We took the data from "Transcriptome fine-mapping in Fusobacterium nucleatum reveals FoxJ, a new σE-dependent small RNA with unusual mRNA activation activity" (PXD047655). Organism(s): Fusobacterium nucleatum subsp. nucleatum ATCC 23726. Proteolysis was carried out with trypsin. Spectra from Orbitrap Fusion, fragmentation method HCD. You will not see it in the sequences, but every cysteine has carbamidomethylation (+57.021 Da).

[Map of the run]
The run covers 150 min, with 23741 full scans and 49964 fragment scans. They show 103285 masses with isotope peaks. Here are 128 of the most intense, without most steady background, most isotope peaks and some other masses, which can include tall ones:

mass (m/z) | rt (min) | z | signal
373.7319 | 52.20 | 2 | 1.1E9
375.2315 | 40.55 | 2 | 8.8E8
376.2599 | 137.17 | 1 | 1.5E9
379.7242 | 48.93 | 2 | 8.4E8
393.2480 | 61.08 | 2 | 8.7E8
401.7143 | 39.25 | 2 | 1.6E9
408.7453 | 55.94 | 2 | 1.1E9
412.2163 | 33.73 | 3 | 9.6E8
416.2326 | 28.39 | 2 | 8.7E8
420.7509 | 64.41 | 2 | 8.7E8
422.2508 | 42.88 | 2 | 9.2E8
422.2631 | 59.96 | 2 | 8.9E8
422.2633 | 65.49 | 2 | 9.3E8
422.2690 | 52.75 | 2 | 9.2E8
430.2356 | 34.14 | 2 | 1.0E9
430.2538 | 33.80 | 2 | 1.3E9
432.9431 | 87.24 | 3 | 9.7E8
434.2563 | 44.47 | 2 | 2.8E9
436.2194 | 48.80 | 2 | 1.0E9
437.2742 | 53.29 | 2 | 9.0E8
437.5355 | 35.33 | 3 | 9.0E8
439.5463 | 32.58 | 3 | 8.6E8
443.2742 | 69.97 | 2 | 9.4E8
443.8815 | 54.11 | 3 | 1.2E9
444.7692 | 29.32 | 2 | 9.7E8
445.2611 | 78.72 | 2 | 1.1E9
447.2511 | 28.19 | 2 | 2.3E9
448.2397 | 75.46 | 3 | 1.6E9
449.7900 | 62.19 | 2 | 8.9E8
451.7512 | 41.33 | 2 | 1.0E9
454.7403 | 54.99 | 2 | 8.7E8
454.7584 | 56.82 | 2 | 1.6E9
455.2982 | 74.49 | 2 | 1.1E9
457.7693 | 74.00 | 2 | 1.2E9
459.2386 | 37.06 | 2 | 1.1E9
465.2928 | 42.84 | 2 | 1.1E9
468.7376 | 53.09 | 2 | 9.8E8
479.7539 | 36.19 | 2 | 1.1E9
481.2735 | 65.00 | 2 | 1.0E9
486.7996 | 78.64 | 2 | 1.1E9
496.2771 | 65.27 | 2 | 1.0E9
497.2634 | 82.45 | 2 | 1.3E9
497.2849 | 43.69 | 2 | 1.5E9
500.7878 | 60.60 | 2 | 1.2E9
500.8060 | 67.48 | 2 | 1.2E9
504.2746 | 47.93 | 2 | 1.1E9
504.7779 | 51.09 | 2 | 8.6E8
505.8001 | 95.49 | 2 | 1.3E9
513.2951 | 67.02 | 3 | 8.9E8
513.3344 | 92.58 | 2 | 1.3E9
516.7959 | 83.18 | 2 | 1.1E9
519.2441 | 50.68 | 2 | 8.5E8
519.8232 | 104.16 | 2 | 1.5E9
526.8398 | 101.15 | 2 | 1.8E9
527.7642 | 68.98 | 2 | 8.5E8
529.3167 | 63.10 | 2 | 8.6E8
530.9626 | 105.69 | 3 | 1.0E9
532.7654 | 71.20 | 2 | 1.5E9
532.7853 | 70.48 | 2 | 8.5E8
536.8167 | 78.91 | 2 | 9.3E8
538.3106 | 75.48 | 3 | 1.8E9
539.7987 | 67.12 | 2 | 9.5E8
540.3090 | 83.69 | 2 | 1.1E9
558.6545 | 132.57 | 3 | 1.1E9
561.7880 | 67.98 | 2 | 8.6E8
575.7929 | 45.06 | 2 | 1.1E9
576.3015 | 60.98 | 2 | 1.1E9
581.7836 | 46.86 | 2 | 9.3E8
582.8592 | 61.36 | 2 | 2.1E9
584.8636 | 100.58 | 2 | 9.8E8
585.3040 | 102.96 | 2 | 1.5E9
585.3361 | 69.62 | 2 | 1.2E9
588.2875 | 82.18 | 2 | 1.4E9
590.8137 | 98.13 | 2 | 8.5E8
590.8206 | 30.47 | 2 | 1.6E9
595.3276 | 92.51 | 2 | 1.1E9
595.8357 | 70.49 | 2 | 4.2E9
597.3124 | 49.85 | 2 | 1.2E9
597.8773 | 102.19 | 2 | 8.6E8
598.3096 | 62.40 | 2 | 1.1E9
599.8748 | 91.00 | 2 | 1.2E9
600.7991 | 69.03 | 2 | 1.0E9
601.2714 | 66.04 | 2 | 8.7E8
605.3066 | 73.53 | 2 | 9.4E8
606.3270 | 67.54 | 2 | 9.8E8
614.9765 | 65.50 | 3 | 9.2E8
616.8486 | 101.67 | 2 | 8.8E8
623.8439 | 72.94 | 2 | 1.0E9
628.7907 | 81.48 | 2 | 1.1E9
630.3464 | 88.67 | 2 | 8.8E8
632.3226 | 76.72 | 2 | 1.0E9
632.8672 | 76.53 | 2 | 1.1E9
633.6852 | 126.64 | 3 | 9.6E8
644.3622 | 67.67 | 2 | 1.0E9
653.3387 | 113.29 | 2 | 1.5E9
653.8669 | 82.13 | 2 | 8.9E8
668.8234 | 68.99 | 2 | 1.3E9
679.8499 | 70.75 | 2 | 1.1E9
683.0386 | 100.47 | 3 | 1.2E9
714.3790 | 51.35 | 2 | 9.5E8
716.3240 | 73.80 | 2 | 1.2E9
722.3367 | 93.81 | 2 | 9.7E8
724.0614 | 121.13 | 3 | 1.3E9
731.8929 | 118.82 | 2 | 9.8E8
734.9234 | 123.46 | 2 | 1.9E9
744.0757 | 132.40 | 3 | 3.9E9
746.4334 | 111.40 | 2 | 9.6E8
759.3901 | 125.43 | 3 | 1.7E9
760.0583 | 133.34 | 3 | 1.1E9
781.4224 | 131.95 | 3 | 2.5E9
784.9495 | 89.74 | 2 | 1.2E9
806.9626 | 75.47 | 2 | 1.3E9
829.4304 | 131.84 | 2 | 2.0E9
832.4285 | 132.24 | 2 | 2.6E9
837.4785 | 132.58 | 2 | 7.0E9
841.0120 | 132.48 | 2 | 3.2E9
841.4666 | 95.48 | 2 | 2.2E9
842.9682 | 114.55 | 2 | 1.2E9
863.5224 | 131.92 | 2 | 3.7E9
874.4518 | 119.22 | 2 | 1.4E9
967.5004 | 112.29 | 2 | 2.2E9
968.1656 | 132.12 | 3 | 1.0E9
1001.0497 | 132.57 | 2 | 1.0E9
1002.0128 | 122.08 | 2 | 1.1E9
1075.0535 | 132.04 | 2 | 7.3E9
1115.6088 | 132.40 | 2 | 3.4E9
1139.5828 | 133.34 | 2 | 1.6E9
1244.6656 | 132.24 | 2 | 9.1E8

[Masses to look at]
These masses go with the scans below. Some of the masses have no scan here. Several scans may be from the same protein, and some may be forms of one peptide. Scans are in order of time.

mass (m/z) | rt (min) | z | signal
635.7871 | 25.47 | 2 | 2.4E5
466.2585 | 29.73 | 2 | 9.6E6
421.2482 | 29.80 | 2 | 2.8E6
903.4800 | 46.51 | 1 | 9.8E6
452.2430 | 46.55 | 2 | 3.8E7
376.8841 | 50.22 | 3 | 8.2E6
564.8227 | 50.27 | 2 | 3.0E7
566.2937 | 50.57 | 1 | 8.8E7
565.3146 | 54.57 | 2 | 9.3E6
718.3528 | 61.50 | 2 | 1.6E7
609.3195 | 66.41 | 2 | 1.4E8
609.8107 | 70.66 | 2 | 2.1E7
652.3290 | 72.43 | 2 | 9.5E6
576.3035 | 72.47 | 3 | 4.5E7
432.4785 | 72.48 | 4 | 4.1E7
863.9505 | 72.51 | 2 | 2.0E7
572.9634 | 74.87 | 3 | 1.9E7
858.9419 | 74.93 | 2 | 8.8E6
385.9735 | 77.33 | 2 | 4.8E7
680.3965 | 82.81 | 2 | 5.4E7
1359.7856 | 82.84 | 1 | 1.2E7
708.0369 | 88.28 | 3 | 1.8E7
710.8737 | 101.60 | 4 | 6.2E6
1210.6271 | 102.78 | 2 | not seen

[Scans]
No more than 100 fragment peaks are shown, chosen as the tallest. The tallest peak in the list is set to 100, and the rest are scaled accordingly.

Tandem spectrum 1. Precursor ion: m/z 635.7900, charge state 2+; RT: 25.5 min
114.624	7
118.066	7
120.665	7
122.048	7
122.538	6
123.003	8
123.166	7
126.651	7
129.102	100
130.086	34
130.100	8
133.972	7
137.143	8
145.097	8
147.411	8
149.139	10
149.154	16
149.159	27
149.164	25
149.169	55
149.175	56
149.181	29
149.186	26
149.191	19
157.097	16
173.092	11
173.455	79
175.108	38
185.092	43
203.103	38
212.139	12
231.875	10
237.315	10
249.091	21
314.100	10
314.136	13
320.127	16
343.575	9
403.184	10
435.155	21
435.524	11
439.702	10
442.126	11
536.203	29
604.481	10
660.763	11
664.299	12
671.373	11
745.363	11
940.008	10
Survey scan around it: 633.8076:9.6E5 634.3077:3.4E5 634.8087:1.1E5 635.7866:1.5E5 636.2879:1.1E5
Best match: no reliable match

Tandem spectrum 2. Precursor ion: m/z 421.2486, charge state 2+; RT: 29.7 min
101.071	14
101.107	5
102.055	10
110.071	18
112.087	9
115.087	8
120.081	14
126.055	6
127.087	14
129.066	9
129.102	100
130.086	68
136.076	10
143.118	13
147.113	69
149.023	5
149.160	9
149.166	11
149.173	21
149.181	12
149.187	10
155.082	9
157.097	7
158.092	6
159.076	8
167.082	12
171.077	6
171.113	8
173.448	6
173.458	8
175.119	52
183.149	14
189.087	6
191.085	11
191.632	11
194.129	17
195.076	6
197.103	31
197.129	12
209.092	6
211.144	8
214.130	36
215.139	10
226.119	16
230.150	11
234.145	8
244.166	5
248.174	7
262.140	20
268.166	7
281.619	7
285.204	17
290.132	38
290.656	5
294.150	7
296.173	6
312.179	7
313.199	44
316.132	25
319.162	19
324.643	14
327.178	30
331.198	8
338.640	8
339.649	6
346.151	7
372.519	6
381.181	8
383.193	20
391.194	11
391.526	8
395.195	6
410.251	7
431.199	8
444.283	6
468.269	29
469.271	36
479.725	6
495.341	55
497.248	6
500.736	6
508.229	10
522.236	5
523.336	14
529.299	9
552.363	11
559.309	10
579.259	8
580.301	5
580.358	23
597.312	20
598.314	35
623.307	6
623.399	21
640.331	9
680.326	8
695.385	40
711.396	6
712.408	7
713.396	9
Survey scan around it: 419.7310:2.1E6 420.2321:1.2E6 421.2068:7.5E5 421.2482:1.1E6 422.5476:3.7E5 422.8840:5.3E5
Best match: GRVPIGDK
Confidence: very high, 99%
Fragment ions: 129.102 y1-H2O+, 147.113 y1+, 130.086 y1-NH3+, 495.341 a5+, 313.199 b3+, 695.385 b7+, 214.130 b2+, 197.103 b2-NH3+, 580.358 b6+, 383.193 internal-PIGD, 262.140 y2+, 319.162 y3+, 285.204 a3+, 523.336 b5+, 552.363 a6+, 529.299 y5+, 112.087 immonium R-NH3, 410.251 b4+, 268.166 internal-PIG, 296.173 b3-NH3+, 101.107 immonium K

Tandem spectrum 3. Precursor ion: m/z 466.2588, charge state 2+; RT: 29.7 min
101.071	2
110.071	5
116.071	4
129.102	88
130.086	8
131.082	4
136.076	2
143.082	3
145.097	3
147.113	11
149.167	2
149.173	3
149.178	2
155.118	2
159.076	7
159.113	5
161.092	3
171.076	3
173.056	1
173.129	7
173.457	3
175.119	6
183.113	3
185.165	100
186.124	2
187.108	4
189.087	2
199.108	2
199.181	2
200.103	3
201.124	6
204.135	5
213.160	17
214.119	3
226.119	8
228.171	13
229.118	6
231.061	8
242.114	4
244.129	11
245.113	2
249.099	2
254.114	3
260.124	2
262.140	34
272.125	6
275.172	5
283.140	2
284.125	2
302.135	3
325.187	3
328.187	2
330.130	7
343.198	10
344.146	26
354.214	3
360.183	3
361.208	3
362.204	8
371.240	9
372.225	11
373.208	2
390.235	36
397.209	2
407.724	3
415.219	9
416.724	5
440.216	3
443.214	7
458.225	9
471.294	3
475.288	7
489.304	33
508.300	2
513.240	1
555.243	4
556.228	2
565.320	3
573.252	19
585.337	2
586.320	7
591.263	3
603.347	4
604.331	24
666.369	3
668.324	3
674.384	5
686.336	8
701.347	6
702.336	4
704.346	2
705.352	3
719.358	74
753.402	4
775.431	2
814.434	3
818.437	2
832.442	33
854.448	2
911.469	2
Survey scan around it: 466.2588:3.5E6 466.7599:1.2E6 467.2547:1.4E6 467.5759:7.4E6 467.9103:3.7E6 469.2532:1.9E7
Best match: VLDDVKDK
Confidence: very high, 99%
Fragment ions: 185.165 a2+, 129.102 y1-H2O+, 719.358 y6+, 390.235 y3+, 262.140 y2+, 489.304 y4+, 832.442 y7+, 344.146 internal-LDD, 604.331 y5+, 213.160 b2+, 228.171 internal-VK, 147.113 y1+, 244.129 y2-H2O+, 372.225 y3-H2O+, 343.198 internal-DVK, 415.219 a4+, 458.225 internal-DDVK, 231.061 internal-DD, 130.086 y1-NH3+, 330.130 internal-DDV, 443.214 b4+, 586.320 y5-H2O+, 201.124 internal-LD-CO, 229.118 internal-LD, 701.347 y6-H2O+, 416.724 y7++, 702.336 y6-NH3+, 814.434 y7-H2O+, 471.294 y4-H2O+, 360.183 y6++, 245.113 y2-NH3+, 328.187 b3+, 373.208 y3-NH3+

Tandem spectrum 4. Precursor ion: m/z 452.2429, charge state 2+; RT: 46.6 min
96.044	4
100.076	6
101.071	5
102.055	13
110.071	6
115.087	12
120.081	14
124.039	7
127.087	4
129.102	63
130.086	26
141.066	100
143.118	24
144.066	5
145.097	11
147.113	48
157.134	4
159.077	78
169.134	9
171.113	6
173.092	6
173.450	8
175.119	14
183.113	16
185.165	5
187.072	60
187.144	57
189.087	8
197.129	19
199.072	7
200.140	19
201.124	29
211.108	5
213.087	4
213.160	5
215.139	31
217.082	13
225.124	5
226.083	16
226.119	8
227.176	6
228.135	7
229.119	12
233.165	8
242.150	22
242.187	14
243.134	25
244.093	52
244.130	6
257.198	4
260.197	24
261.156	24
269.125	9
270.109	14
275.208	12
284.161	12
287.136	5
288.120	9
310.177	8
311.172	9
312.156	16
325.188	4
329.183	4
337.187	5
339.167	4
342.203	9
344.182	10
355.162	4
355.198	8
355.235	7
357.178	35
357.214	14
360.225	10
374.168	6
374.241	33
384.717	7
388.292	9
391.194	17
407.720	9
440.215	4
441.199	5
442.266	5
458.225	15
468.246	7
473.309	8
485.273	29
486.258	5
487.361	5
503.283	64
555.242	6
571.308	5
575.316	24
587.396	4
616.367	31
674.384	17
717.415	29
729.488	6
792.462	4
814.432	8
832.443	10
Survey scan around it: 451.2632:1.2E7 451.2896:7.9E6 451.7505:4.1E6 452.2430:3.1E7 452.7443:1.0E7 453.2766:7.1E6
Best match: ADTLENIK
Confidence: very high, 99%
Fragment ions: 159.077 a2+, 503.283 y4+, 129.102 y1-H2O+, 187.072 b2+, 147.113 y1+, 357.178 internal-LEN, 374.241 y3+, 616.367 y5+, 485.273 y4-H2O+, 717.415 y6+, 130.086 y1-NH3+, 260.197 y2+, 458.225 internal-TLEN, 357.214 y3-NH3+, 242.187 y2-H2O+, 270.109 b3-H2O+, 102.055 immonium E, 832.443 y7+, 344.182 internal-TLE, 288.120 b3+, 407.720 y7-H2O++, 814.432 y7-H2O+, 486.258 y4-NH3+, 339.167 internal-LEN-H2O

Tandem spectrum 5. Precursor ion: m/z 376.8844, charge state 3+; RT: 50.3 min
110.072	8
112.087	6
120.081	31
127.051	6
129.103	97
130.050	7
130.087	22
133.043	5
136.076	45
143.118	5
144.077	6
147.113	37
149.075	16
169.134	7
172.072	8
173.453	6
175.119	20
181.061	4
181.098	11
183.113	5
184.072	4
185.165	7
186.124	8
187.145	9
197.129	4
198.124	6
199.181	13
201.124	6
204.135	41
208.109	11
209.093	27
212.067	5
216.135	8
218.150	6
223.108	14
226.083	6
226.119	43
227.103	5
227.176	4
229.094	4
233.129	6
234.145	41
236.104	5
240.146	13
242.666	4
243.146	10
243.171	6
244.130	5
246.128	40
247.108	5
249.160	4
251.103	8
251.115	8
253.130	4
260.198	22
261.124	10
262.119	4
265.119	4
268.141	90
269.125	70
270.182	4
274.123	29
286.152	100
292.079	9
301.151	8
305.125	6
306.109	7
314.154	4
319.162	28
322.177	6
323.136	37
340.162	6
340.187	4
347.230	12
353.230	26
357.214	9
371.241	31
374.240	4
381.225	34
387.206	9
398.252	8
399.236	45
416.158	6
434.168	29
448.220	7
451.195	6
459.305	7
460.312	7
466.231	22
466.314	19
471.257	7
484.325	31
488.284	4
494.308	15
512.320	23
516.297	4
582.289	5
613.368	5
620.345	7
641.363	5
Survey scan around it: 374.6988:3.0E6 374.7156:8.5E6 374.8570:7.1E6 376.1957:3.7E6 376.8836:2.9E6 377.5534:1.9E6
Best match: ERLLENNKI
Confidence: very high, 99%
Fragment ions: 286.152 b2+, 268.141 b2-H2O+, 269.125 b2-NH3+, 399.236 b3+, 381.225 b3-H2O+, 371.241 a3+, 484.325 a4+, 512.320 b4+, 260.198 y2+, 494.308 b4-H2O+, 357.214 y3-NH3+, 471.257 y4-NH3+, 112.087 immonium R-NH3, 243.171 y2-NH3+, 613.368 a5+, 641.363 b5+, 488.284 y4+, 374.240 y3+

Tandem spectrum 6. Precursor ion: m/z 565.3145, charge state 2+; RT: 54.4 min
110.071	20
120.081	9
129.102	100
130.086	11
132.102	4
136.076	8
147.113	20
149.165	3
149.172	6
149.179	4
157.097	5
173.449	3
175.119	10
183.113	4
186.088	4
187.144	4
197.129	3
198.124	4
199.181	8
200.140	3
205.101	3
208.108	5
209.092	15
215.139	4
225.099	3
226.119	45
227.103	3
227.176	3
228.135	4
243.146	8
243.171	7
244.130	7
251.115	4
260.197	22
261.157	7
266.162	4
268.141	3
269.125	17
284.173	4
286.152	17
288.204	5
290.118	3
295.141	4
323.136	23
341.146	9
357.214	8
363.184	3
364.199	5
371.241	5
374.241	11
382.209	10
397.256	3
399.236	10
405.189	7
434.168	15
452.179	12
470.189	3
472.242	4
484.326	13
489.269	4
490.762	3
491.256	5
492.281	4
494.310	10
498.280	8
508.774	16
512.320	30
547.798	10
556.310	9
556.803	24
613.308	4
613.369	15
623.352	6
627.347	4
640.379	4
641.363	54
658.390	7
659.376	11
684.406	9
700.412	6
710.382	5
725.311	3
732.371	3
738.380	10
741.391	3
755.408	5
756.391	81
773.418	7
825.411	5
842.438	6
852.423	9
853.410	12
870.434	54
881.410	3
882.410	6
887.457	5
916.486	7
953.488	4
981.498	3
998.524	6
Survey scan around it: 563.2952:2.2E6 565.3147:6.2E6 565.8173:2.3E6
Relative to scan 5, the neutral mass is about 0.98 Da heavier. Shared peaks include that scan's b2+, b3+, b4+, b5+, y2+ and y3+. Shifted by that mass: scan 5's y4+ to 489.269.
Best match: ERLLEN(+0.98)NKI
Confidence: very high, 98%
Fragment ions: 756.391 b6+, 641.363 b5+, 870.434 b7+, 512.320 b4+, 556.803 precursor-NH3++, 260.197 y2+, 269.125 b2-NH3+, 286.152 b2+, 613.369 a5+, 484.326 a4+, 853.410 b7-NH3+, 374.241 y3+, 494.310 b4-H2O+, 399.236 b3+, 382.209 b3-NH3+, 738.380 b6-H2O+, 556.310 precursor-H2O++, 852.423 b7-H2O+, 357.214 y3-NH3+, 199.181 internal-LL-CO, 243.146 internal-NK, 243.171 y2-NH3+, 998.524 b8+, 623.352 b5-H2O+, 842.438 a7+, 491.256 b8-NH3++, 371.241 a3+, 472.242 y4-NH3+, 492.281 y8-NH3++, 489.269 y4+, 132.102 y1+, 227.176 internal-LL, 981.498 b8-NH3+, 490.762 b8-H2O++, 268.141 b2-H2O+

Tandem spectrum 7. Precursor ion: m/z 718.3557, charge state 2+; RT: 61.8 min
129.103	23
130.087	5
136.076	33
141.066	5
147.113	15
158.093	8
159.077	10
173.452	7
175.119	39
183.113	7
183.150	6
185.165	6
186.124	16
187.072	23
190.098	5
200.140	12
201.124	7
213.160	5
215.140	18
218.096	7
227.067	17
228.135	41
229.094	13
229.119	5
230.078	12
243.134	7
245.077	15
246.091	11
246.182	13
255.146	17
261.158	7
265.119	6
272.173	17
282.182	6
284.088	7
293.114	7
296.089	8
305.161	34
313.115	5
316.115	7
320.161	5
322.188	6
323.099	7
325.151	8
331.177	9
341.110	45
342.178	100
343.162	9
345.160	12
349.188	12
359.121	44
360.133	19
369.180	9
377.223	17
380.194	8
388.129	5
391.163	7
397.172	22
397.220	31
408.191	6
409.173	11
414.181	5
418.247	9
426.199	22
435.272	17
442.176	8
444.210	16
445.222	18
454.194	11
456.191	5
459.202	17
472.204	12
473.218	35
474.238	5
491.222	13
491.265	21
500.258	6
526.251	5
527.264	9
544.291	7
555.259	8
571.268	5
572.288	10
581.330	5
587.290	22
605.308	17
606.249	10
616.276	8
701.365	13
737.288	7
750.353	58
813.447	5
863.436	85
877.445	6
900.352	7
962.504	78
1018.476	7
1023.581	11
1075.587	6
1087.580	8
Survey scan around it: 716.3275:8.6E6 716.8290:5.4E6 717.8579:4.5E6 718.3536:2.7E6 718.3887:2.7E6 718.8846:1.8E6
Best match: EDNIVIYSNNPR selected as M+2
Confidence: very high, 99%
Fragment ions: 863.436 y7+, 962.504 y8+, 750.353 y6+, 341.110 b3-H2O+, 359.121 b3+, 175.119 y1+, 136.076 immonium Y, 587.290 y5+, 272.173 y2+, 255.146 y2-NH3+, 227.067 b2-H2O+, 444.210 a4+, 245.077 b2+, 472.204 b4+, 454.194 b4-H2O+, 343.162 internal-DNI, 158.093 y1-NH3+, 500.258 y4+, 1075.587 y9+, 571.268 b5+

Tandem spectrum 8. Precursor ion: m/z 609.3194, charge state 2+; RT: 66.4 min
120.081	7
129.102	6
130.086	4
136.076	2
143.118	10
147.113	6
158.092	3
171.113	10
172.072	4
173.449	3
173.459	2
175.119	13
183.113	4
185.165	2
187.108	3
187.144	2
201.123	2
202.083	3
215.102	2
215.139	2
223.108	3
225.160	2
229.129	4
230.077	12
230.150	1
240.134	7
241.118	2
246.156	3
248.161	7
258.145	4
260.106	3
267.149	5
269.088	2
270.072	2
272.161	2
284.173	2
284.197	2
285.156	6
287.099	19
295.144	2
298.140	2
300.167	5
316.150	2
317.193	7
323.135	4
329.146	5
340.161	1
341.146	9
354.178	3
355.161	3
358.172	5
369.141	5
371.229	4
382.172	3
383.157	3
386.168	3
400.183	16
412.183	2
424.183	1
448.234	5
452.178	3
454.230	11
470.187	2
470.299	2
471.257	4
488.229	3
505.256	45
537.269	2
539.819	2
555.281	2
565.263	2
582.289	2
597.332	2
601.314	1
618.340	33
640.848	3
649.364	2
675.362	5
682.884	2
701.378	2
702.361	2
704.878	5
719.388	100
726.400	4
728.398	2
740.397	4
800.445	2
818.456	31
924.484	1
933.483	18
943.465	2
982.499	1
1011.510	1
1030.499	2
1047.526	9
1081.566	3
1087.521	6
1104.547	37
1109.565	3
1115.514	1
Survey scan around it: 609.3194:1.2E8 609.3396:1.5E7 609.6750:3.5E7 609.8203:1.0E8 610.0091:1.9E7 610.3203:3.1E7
Best match: IGNDVTLGMAAR
Confidence: very high, 99%
Fragment ions: 719.388 y7+, 505.256 y5+, 1104.547 y11+, 618.340 y6+, 818.456 y8+, 287.099 internal-GND, 933.483 y9+, 400.183 b4+, 175.119 y1+, 230.077 internal-ND, 143.118 a2+, 171.113 b2+, 1047.526 y10+, 317.193 y3+, 285.156 b3+, 1087.521 y11-NH3+, 448.234 y4+, 300.167 y3-NH3+, 329.146 internal-NDV, 172.072 internal-GN, 371.229 internal-VTLG, 229.129 y2-NH3+, 183.113 internal-VT-H2O, 488.229 y5-NH3+, 158.092 y1-NH3+, 246.156 y2+, 386.168 internal-GNDV, 383.157 b4-NH3+, 260.106 internal-GMA, 187.108 internal-DV-CO, 202.083 internal-ND-CO, 382.172 b4-H2O+, 702.361 y7-NH3+, 272.161 internal-TLG, 187.144 internal-TL-CO, 1030.499 y10-NH3+, 201.123 internal-VT, 298.140 internal-DVT-H2O, 701.378 y7-H2O+, 316.150 internal-DVT, 215.139 internal-TL, 215.102 internal-DV, 582.289 b6-H2O+, 800.445 y8-H2O+, 601.314 y6-NH3+

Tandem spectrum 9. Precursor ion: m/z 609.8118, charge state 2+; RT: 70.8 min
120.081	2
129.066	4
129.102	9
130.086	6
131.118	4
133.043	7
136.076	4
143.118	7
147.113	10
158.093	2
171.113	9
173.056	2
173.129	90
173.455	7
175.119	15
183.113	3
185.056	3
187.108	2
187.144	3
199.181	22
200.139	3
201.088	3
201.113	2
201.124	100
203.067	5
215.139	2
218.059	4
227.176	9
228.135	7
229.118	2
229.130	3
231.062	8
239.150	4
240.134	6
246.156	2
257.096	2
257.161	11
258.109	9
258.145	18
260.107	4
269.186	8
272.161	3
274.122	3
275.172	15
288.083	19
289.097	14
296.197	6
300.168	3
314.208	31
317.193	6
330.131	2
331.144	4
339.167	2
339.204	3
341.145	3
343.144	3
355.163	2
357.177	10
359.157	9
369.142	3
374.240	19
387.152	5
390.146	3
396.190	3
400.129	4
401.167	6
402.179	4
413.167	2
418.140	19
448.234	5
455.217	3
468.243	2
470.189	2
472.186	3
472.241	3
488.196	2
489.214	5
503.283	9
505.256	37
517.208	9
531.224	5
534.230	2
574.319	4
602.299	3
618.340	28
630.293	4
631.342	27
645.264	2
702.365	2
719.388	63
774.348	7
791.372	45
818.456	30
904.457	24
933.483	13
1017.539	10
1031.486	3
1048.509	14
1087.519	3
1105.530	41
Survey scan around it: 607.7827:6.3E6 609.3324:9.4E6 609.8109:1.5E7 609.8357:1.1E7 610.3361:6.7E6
Compared with scan 8, this peptide measures about 0.98 Da heavier. The peaks in common include scan 8's y2+, y3+, y4+, y5+, y6+, y7+, y8+ and y9+. Moved by the same mass: scan 8's b4+ to 401.167, y10+ to 1048.509, y11+ to 1105.530.
Best match: IGN(+0.98)DVTLGMAAR
Confidence: very high, 99%
Fragment ions: 719.388 y7+, 1105.530 y11+, 505.256 y5+, 314.208 internal-VTL, 818.456 y8+, 618.340 y6+, 288.083 internal-GN(+0.98)D, 258.145 a3+, 175.119 y1+, 1048.509 y10+, 933.483 y9+, 171.113 b2+, 143.118 a2+, 317.193 y3+, 401.167 b4+, 296.197 internal-VTL-H2O, 448.234 y4+, 387.152 internal-GN(+0.98)DV, 331.144 internal-GMAA, 260.107 internal-GMA, 300.168 y3-NH3+, 1087.519 y11-H2O+, 274.122 internal-MAA, 1031.486 y10-NH3+, 272.161 internal-TLG, 229.130 y2-NH3+, 702.365 y7-NH3+, 246.156 y2+, 158.093 y1-NH3+, 330.131 internal-N(+0.98)DV

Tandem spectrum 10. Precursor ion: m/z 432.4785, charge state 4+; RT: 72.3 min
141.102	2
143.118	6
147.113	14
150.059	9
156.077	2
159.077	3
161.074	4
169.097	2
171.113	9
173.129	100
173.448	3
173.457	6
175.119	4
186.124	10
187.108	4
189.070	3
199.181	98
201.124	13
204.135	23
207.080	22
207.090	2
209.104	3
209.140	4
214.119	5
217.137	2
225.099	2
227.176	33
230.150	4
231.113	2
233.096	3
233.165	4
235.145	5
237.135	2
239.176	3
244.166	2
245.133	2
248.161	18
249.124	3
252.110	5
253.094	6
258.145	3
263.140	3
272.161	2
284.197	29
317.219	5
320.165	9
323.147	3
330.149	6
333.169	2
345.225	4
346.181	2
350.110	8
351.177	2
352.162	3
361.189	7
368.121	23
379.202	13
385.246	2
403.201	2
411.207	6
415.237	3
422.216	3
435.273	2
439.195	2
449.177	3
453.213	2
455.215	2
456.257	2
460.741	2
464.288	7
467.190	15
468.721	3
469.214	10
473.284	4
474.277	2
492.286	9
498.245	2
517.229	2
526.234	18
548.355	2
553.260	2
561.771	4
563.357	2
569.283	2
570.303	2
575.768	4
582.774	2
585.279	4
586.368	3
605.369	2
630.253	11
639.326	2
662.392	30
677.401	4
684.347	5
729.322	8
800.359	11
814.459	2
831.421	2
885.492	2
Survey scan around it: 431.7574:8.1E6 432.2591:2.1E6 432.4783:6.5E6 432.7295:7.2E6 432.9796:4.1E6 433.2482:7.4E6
Best match: IDDHVYVAHNVFIGK
Confidence: high, 90%
Fragment ions: 204.135 y2+, 147.113 y1+, 201.124 a2+, 186.124 y2-H2O+, 464.288 y4+, 317.219 y3+, 677.401 y6+, 187.108 y2-NH3+, 563.357 y5+, 814.459 y7+, 885.492 y8+, 582.774 b10++, 272.161 y7+++

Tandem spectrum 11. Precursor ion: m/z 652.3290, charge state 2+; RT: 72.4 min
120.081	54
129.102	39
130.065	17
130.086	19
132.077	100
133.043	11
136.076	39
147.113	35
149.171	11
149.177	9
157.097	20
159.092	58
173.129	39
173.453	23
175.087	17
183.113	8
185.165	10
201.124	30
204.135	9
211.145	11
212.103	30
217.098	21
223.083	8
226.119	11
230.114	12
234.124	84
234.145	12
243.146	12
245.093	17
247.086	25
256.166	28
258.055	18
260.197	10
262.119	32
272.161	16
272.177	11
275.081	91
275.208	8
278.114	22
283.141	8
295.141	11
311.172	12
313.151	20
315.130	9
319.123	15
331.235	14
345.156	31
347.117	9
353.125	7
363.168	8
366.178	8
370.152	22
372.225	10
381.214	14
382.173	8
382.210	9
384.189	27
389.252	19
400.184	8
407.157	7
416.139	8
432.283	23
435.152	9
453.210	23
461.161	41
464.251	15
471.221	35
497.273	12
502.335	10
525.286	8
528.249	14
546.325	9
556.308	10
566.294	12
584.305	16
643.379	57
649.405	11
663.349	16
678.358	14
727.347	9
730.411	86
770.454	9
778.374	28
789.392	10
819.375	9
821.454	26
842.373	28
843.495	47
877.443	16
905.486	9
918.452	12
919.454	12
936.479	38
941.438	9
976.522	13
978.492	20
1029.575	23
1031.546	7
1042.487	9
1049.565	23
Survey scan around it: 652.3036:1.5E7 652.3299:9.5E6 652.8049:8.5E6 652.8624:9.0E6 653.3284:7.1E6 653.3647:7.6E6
Best match: NCWISPNTAIK
Confidence: very high, 99%
Fragment ions: 275.081 b2+, 730.411 y7+, 159.092 immonium W, 643.379 y6+, 843.495 y8+, 461.161 b3+, 129.102 y1-H2O+, 147.113 y1+, 384.189 internal-PNTA, 247.086 a2+, 432.283 y4+, 1029.575 y9+, 313.151 internal-PNT, 130.086 y1-NH3+, 258.055 b2-NH3+, 331.235 y3+, 497.273 internal-PNTAI, 295.141 internal-PNT-H2O, 133.043 immonium C(cam), 260.197 y2+, 546.325 y5+, 400.184 internal-SPNT
Likely co-fragmented peptide: NFTVDAQM(+15.99)FSK/2 at m/z 652.30, with 234.145 y2+, 262.119 b2+, 363.168 b3+, 381.214 y3+, 528.249 y4+, 727.347 y6+, 842.373 y7+, 941.438 y8+, 1042.487 y9+

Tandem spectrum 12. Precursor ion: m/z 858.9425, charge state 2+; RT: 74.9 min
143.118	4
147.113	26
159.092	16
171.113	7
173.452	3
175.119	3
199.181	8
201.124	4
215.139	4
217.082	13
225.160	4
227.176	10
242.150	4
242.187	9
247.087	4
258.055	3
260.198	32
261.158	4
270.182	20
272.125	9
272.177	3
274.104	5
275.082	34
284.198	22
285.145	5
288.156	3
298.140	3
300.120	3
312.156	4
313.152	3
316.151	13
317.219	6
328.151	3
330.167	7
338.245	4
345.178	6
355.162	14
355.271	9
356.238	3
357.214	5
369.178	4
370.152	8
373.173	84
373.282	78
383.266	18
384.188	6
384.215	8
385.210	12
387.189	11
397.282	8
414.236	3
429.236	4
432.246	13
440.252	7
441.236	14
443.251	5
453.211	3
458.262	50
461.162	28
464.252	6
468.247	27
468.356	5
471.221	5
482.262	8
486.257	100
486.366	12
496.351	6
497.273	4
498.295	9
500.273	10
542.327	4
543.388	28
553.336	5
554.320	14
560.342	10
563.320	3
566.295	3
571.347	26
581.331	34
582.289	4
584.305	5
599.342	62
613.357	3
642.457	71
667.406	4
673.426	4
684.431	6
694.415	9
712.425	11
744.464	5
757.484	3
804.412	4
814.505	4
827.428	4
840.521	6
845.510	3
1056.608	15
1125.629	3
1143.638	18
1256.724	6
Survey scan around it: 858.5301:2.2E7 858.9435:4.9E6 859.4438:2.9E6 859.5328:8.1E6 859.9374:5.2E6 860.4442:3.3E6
Against scan 11, the neutral mass is about 413.23 Da heavier. The peaks in common include that scan's b2+, b3+, y1+ and y2+. Moved by the same mass: scan 11's y3+ to 744.464 (y7+ here), y4+ to 845.510 (y8+ here), y6+ to 1056.608 (y10+ here), y7+ to 1143.638 (y11+ here), y8+ to 1256.724 (y12+ here).
Best match: NCWISPNTAIKN(+0.98)GLK
Confidence: very high, 99%
Fragment ions: 275.082 b2+, 260.198 y2+, 461.162 b3+, 147.113 y1+, 1143.638 y11+, 159.092 immonium W, 1056.608 y10+, 432.246 y4+, 560.342 y5+, 242.187 y2-H2O+, 1256.724 y12+, 317.219 y3+, 744.464 y7+, 247.087 a2+, 673.426 y6+, 414.236 y4-H2O+, 1125.629 y11-H2O+, 563.320 y11-H2O++, 258.055 b2-NH3+, 845.510 y8+

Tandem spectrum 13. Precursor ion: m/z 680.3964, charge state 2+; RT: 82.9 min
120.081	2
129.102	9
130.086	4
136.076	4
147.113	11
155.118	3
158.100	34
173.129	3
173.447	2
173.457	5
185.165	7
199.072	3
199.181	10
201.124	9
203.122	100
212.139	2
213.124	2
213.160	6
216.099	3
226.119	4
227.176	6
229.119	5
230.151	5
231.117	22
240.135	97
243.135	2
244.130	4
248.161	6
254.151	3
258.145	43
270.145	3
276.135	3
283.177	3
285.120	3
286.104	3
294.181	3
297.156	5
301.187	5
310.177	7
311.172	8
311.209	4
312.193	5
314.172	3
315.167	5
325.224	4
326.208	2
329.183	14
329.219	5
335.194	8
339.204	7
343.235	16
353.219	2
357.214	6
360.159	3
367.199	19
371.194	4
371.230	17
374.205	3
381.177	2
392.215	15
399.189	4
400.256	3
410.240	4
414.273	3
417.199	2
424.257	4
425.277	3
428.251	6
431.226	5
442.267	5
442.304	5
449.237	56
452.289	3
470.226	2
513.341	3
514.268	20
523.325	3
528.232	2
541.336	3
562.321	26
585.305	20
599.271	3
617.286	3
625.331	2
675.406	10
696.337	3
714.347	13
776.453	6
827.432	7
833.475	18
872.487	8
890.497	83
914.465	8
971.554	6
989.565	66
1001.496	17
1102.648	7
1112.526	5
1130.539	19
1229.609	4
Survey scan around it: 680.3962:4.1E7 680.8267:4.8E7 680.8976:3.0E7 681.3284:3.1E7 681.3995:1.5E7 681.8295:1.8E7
Best match: GSLIVGGTLIGGSTK
Confidence: very high, 99%
Fragment ions: 240.135 b3-H2O+, 890.497 y10+, 989.565 y11+, 449.237 y5+, 258.145 b3+, 562.321 y6+, 833.475 y9+, 371.230 b4+, 343.235 a4+, 392.215 y4+, 329.183 internal-GGTL, 147.113 y1+, 199.181 internal-LI-CO, 675.406 y7+, 129.102 y1-H2O+, 201.124 internal-SL, 872.487 y10-H2O+, 335.194 y3+, 185.165 internal-IV-CO, 1102.648 y12+, 776.453 y8+, 971.554 y11-H2O+, 248.161 y2+, 213.160 internal-IV, 227.176 internal-LI, 431.226 y5-H2O+, 315.167 internal-VGGT, 230.151 a3+, 130.086 y1-NH3+, 173.129 internal-SL-CO, 374.205 y4-H2O+, 216.099 internal-GGT, 452.289 b5-H2O+, 353.219 b4-H2O+
Likely co-fragmented peptide: MVESSLEAFGYK/2 at m/z 680.83, with 231.117 b2+, 310.177 y2+, 360.159 b3+, 367.199 y3+, 514.268 y4+, 585.305 y5+, 714.347 y6+, 827.432 y7+, 914.465 y8+, 1001.496 y9+, 1130.539 y10+, 1229.609 y11+

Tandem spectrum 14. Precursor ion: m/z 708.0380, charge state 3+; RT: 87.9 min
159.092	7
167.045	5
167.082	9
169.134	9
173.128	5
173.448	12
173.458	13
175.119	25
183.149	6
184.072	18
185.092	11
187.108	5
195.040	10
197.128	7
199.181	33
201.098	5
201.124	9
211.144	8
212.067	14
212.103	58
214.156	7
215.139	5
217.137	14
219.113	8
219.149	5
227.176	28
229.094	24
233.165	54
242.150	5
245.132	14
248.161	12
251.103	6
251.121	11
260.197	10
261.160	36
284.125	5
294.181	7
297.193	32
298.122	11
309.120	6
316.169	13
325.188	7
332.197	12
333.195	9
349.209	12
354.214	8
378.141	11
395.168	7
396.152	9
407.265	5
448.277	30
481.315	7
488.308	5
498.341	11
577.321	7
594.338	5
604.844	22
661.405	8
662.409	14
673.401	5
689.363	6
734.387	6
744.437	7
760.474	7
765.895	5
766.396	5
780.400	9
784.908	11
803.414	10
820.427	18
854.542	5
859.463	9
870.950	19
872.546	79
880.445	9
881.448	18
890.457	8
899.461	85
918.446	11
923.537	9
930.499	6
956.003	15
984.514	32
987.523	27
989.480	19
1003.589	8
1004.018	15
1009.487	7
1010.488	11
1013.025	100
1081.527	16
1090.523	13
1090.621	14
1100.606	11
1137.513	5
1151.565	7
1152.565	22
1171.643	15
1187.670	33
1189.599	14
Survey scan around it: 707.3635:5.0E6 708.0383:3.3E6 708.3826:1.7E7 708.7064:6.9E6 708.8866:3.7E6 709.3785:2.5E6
Best match: unidentified
Some peaks fit a peptide that may have been co-isolated: IMALGADAVQLGTR/2 at m/z 708.39, with 175.119 y1+, 245.132 b2+, 316.169 b3+, 673.401 y6+, 744.437 y7+, 859.463 y8+, 930.499 y9+, 987.523 y10+, 1100.606 y11+, 1171.643 y12+

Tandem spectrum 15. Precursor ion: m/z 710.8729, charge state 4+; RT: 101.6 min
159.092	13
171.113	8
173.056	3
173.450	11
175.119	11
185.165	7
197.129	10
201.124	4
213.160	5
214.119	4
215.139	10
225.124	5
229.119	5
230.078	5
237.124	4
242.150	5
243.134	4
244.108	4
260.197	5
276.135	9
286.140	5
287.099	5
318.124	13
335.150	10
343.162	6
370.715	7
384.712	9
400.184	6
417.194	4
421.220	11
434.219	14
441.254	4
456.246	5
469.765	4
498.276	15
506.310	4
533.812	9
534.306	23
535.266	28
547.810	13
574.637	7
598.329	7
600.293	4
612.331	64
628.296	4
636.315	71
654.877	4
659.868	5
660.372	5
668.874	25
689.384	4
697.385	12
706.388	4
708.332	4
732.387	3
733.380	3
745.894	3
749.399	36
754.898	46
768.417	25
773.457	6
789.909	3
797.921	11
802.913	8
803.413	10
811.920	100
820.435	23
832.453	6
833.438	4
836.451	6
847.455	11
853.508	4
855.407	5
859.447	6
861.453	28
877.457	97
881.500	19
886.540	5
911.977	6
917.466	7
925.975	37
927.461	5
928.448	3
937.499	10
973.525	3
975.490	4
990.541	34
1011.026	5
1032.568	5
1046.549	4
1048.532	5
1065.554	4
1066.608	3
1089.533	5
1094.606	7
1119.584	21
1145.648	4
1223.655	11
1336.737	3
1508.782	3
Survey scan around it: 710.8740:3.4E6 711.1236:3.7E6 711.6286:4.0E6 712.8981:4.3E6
Best match: TYRIPHIGGVEIGDNVEIGALTTVCR
Confidence: very high, 99%
Fragment ions: 811.920 b15++, 877.457 y8+, 636.315 y5+, 612.331 b11++, 754.898 b14++, 925.975 b17++, 749.399 y6+, 990.541 y9+, 535.266 y4+, 861.453 b16++, 768.417 b6+, 668.874 b12++, 534.306 b4+, 820.435 y7+, 1119.584 y10+, 881.500 b7+, 498.276 b9++, 434.219 y3+, 547.810 b10++, 318.124 y2-NH3+, 697.385 b13++, 175.119 y1+, 1223.655 b11+, 421.220 b3+, 803.413 y7-NH3+, 215.139 internal-LT, 197.129 internal-LT-H2O, 335.150 y2+, 384.712 b6++, 802.913 b15-H2O++, 917.466 b17-NH3++, 1094.606 b10+, 574.637 b16+++, 400.184 internal-IGDN, 343.162 internal-NVE, 1011.026 b19++, 225.124 internal-EI-H2O, 242.150 internal-IGA, 287.099 internal-GDN, 660.372 b12-H2O++ iso1, 659.868 b12-H2O++, 229.119 internal-VE, 286.140 internal-GVE, 456.246 internal-NVEI, 230.078 internal-DN, 201.124 internal-TV, 853.508 a7+, 214.119 internal-NV, 469.765 b8++, 1046.549 b20++, 243.134 internal-EI, 506.310 a4+, 417.194 y3-NH3+, 441.254 b7++, 237.124 a2+, 745.894 b14-H2O++, 1336.737 b12+, 173.056 internal-GD, 1508.782 b14+
Likely co-fragmented peptide: IGWQTFTDNVIK/2 at m/z 711.38, with 171.113 b2+, 260.197 y2+, 689.384 y6+, 836.451 y7+, 937.499 y8+, 1065.554 y9+

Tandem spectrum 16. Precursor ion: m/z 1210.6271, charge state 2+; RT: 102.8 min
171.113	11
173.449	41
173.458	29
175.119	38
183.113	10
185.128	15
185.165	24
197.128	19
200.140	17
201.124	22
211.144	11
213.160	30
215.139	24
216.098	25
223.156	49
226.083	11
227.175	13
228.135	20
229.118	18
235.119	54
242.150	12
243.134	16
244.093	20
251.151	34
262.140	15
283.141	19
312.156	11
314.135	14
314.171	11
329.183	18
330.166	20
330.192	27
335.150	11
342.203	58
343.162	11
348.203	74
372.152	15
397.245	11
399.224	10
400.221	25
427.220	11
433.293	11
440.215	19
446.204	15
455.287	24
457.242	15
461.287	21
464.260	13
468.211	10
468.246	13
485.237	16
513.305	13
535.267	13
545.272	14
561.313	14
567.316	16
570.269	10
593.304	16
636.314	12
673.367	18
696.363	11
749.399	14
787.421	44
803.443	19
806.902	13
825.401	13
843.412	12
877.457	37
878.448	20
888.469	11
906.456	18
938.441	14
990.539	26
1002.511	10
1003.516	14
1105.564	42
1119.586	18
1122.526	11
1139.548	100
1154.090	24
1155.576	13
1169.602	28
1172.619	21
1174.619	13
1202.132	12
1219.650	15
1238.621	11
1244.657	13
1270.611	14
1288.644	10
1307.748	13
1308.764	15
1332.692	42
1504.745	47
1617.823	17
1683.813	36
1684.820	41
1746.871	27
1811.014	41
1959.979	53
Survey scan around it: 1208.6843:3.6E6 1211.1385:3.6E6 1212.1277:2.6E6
Compared with scan 15, the neutral mass is about 420.22 Da lighter. Shared peaks include that scan's y1+, y2+, y4+, y5+, y6+, y8+, y9+ and y10+. Shifted by that mass: that scan's b6+ to 348.203 (b3+ here), b7+ to 461.287 (b4+ here), b11+ to 803.443 (b8+ here).
Best match: IPHIGGVEIGDNVEIGALTTVCR
Confidence: high, 90%
Fragment ions: 348.203 b3+, 342.203 internal-VEI, 1959.979 y19+, 1504.745 y14+, 1332.692 y12+, 1105.564 y21++, 175.119 y1+, 877.457 y8+, 1746.871 y16+, 330.192 b3-H2O+, 990.539 y9+, 1154.090 y22++, 461.287 b4+, 228.135 internal-IGG, 803.443 b8+, 1119.586 y10+, 1617.823 y15+, 593.304 b12-NH3++, 749.399 y6+, 561.313 internal-PHIGGV, 535.267 y4+, 1202.132 precursor-NH3++, 242.150 internal-IGA, 636.314 y5+, 343.162 internal-NVE, 433.293 a4+, 335.150 y2+, 211.144 b2+, 399.224 internal-GVEI

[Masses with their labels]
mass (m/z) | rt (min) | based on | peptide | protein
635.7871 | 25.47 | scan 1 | unlabelled | -
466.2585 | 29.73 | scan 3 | VLDDVKDK | lpxD2
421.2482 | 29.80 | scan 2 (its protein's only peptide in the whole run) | GRVPIGDK | HD domain-containing protein (D5RD55) (rests on one peptide)
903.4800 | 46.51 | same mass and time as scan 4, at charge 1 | ADTLENIK | lpxD2
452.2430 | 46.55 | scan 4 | ADTLENIK | lpxD2
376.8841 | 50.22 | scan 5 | ERLLENNKI | lpxD2
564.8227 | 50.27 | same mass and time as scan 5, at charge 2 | ERLLENNKI | lpxD2
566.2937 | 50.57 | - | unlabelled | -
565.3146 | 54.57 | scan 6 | ERLLEN(+0.98)NKI | lpxD2
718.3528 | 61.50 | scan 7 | EDNIVIYSNNPR selected as M+2 | lpxD2
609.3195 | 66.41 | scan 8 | IGNDVTLGMAAR | lpxD2
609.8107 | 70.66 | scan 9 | IGN(+0.98)DVTLGMAAR | lpxD2
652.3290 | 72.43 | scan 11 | NCWISPNTAIK | lpxD2
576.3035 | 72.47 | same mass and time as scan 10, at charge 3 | IDDHVYVAHNVFIGK | lpxD2
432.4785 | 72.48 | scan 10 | IDDHVYVAHNVFIGK | lpxD2
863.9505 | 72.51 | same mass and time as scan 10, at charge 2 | IDDHVYVAHNVFIGK | lpxD2
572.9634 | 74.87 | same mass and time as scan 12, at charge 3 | NCWISPNTAIKN(+0.98)GLK | lpxD2
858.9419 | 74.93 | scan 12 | NCWISPNTAIKN(+0.98)GLK | lpxD2
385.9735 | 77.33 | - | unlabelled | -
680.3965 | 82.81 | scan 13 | GSLIVGGTLIGGSTK | lpxD2
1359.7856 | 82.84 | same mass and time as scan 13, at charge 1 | GSLIVGGTLIGGSTK | lpxD2
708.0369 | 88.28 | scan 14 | unlabelled | -
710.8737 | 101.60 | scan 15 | TYRIPHIGGVEIGDNVEIGALTTVCR | lpxD2
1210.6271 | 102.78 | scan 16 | IPHIGGVEIGDNVEIGALTTVCR | lpxD2

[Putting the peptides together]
- Scans 3, 4, 5, 6, 7, 8, 9, 10, 11, 12, 13, 15 and 16: 11 peptides of Putative UDP-3-O-[3-hydroxymyristoyl] glucosamine N-acyltransferase (lpxD2, D5RFG9). These scans cover residues 72-83, 181-206, 220-249, 253-287, 295-302 and 309-317 of its 317 residues.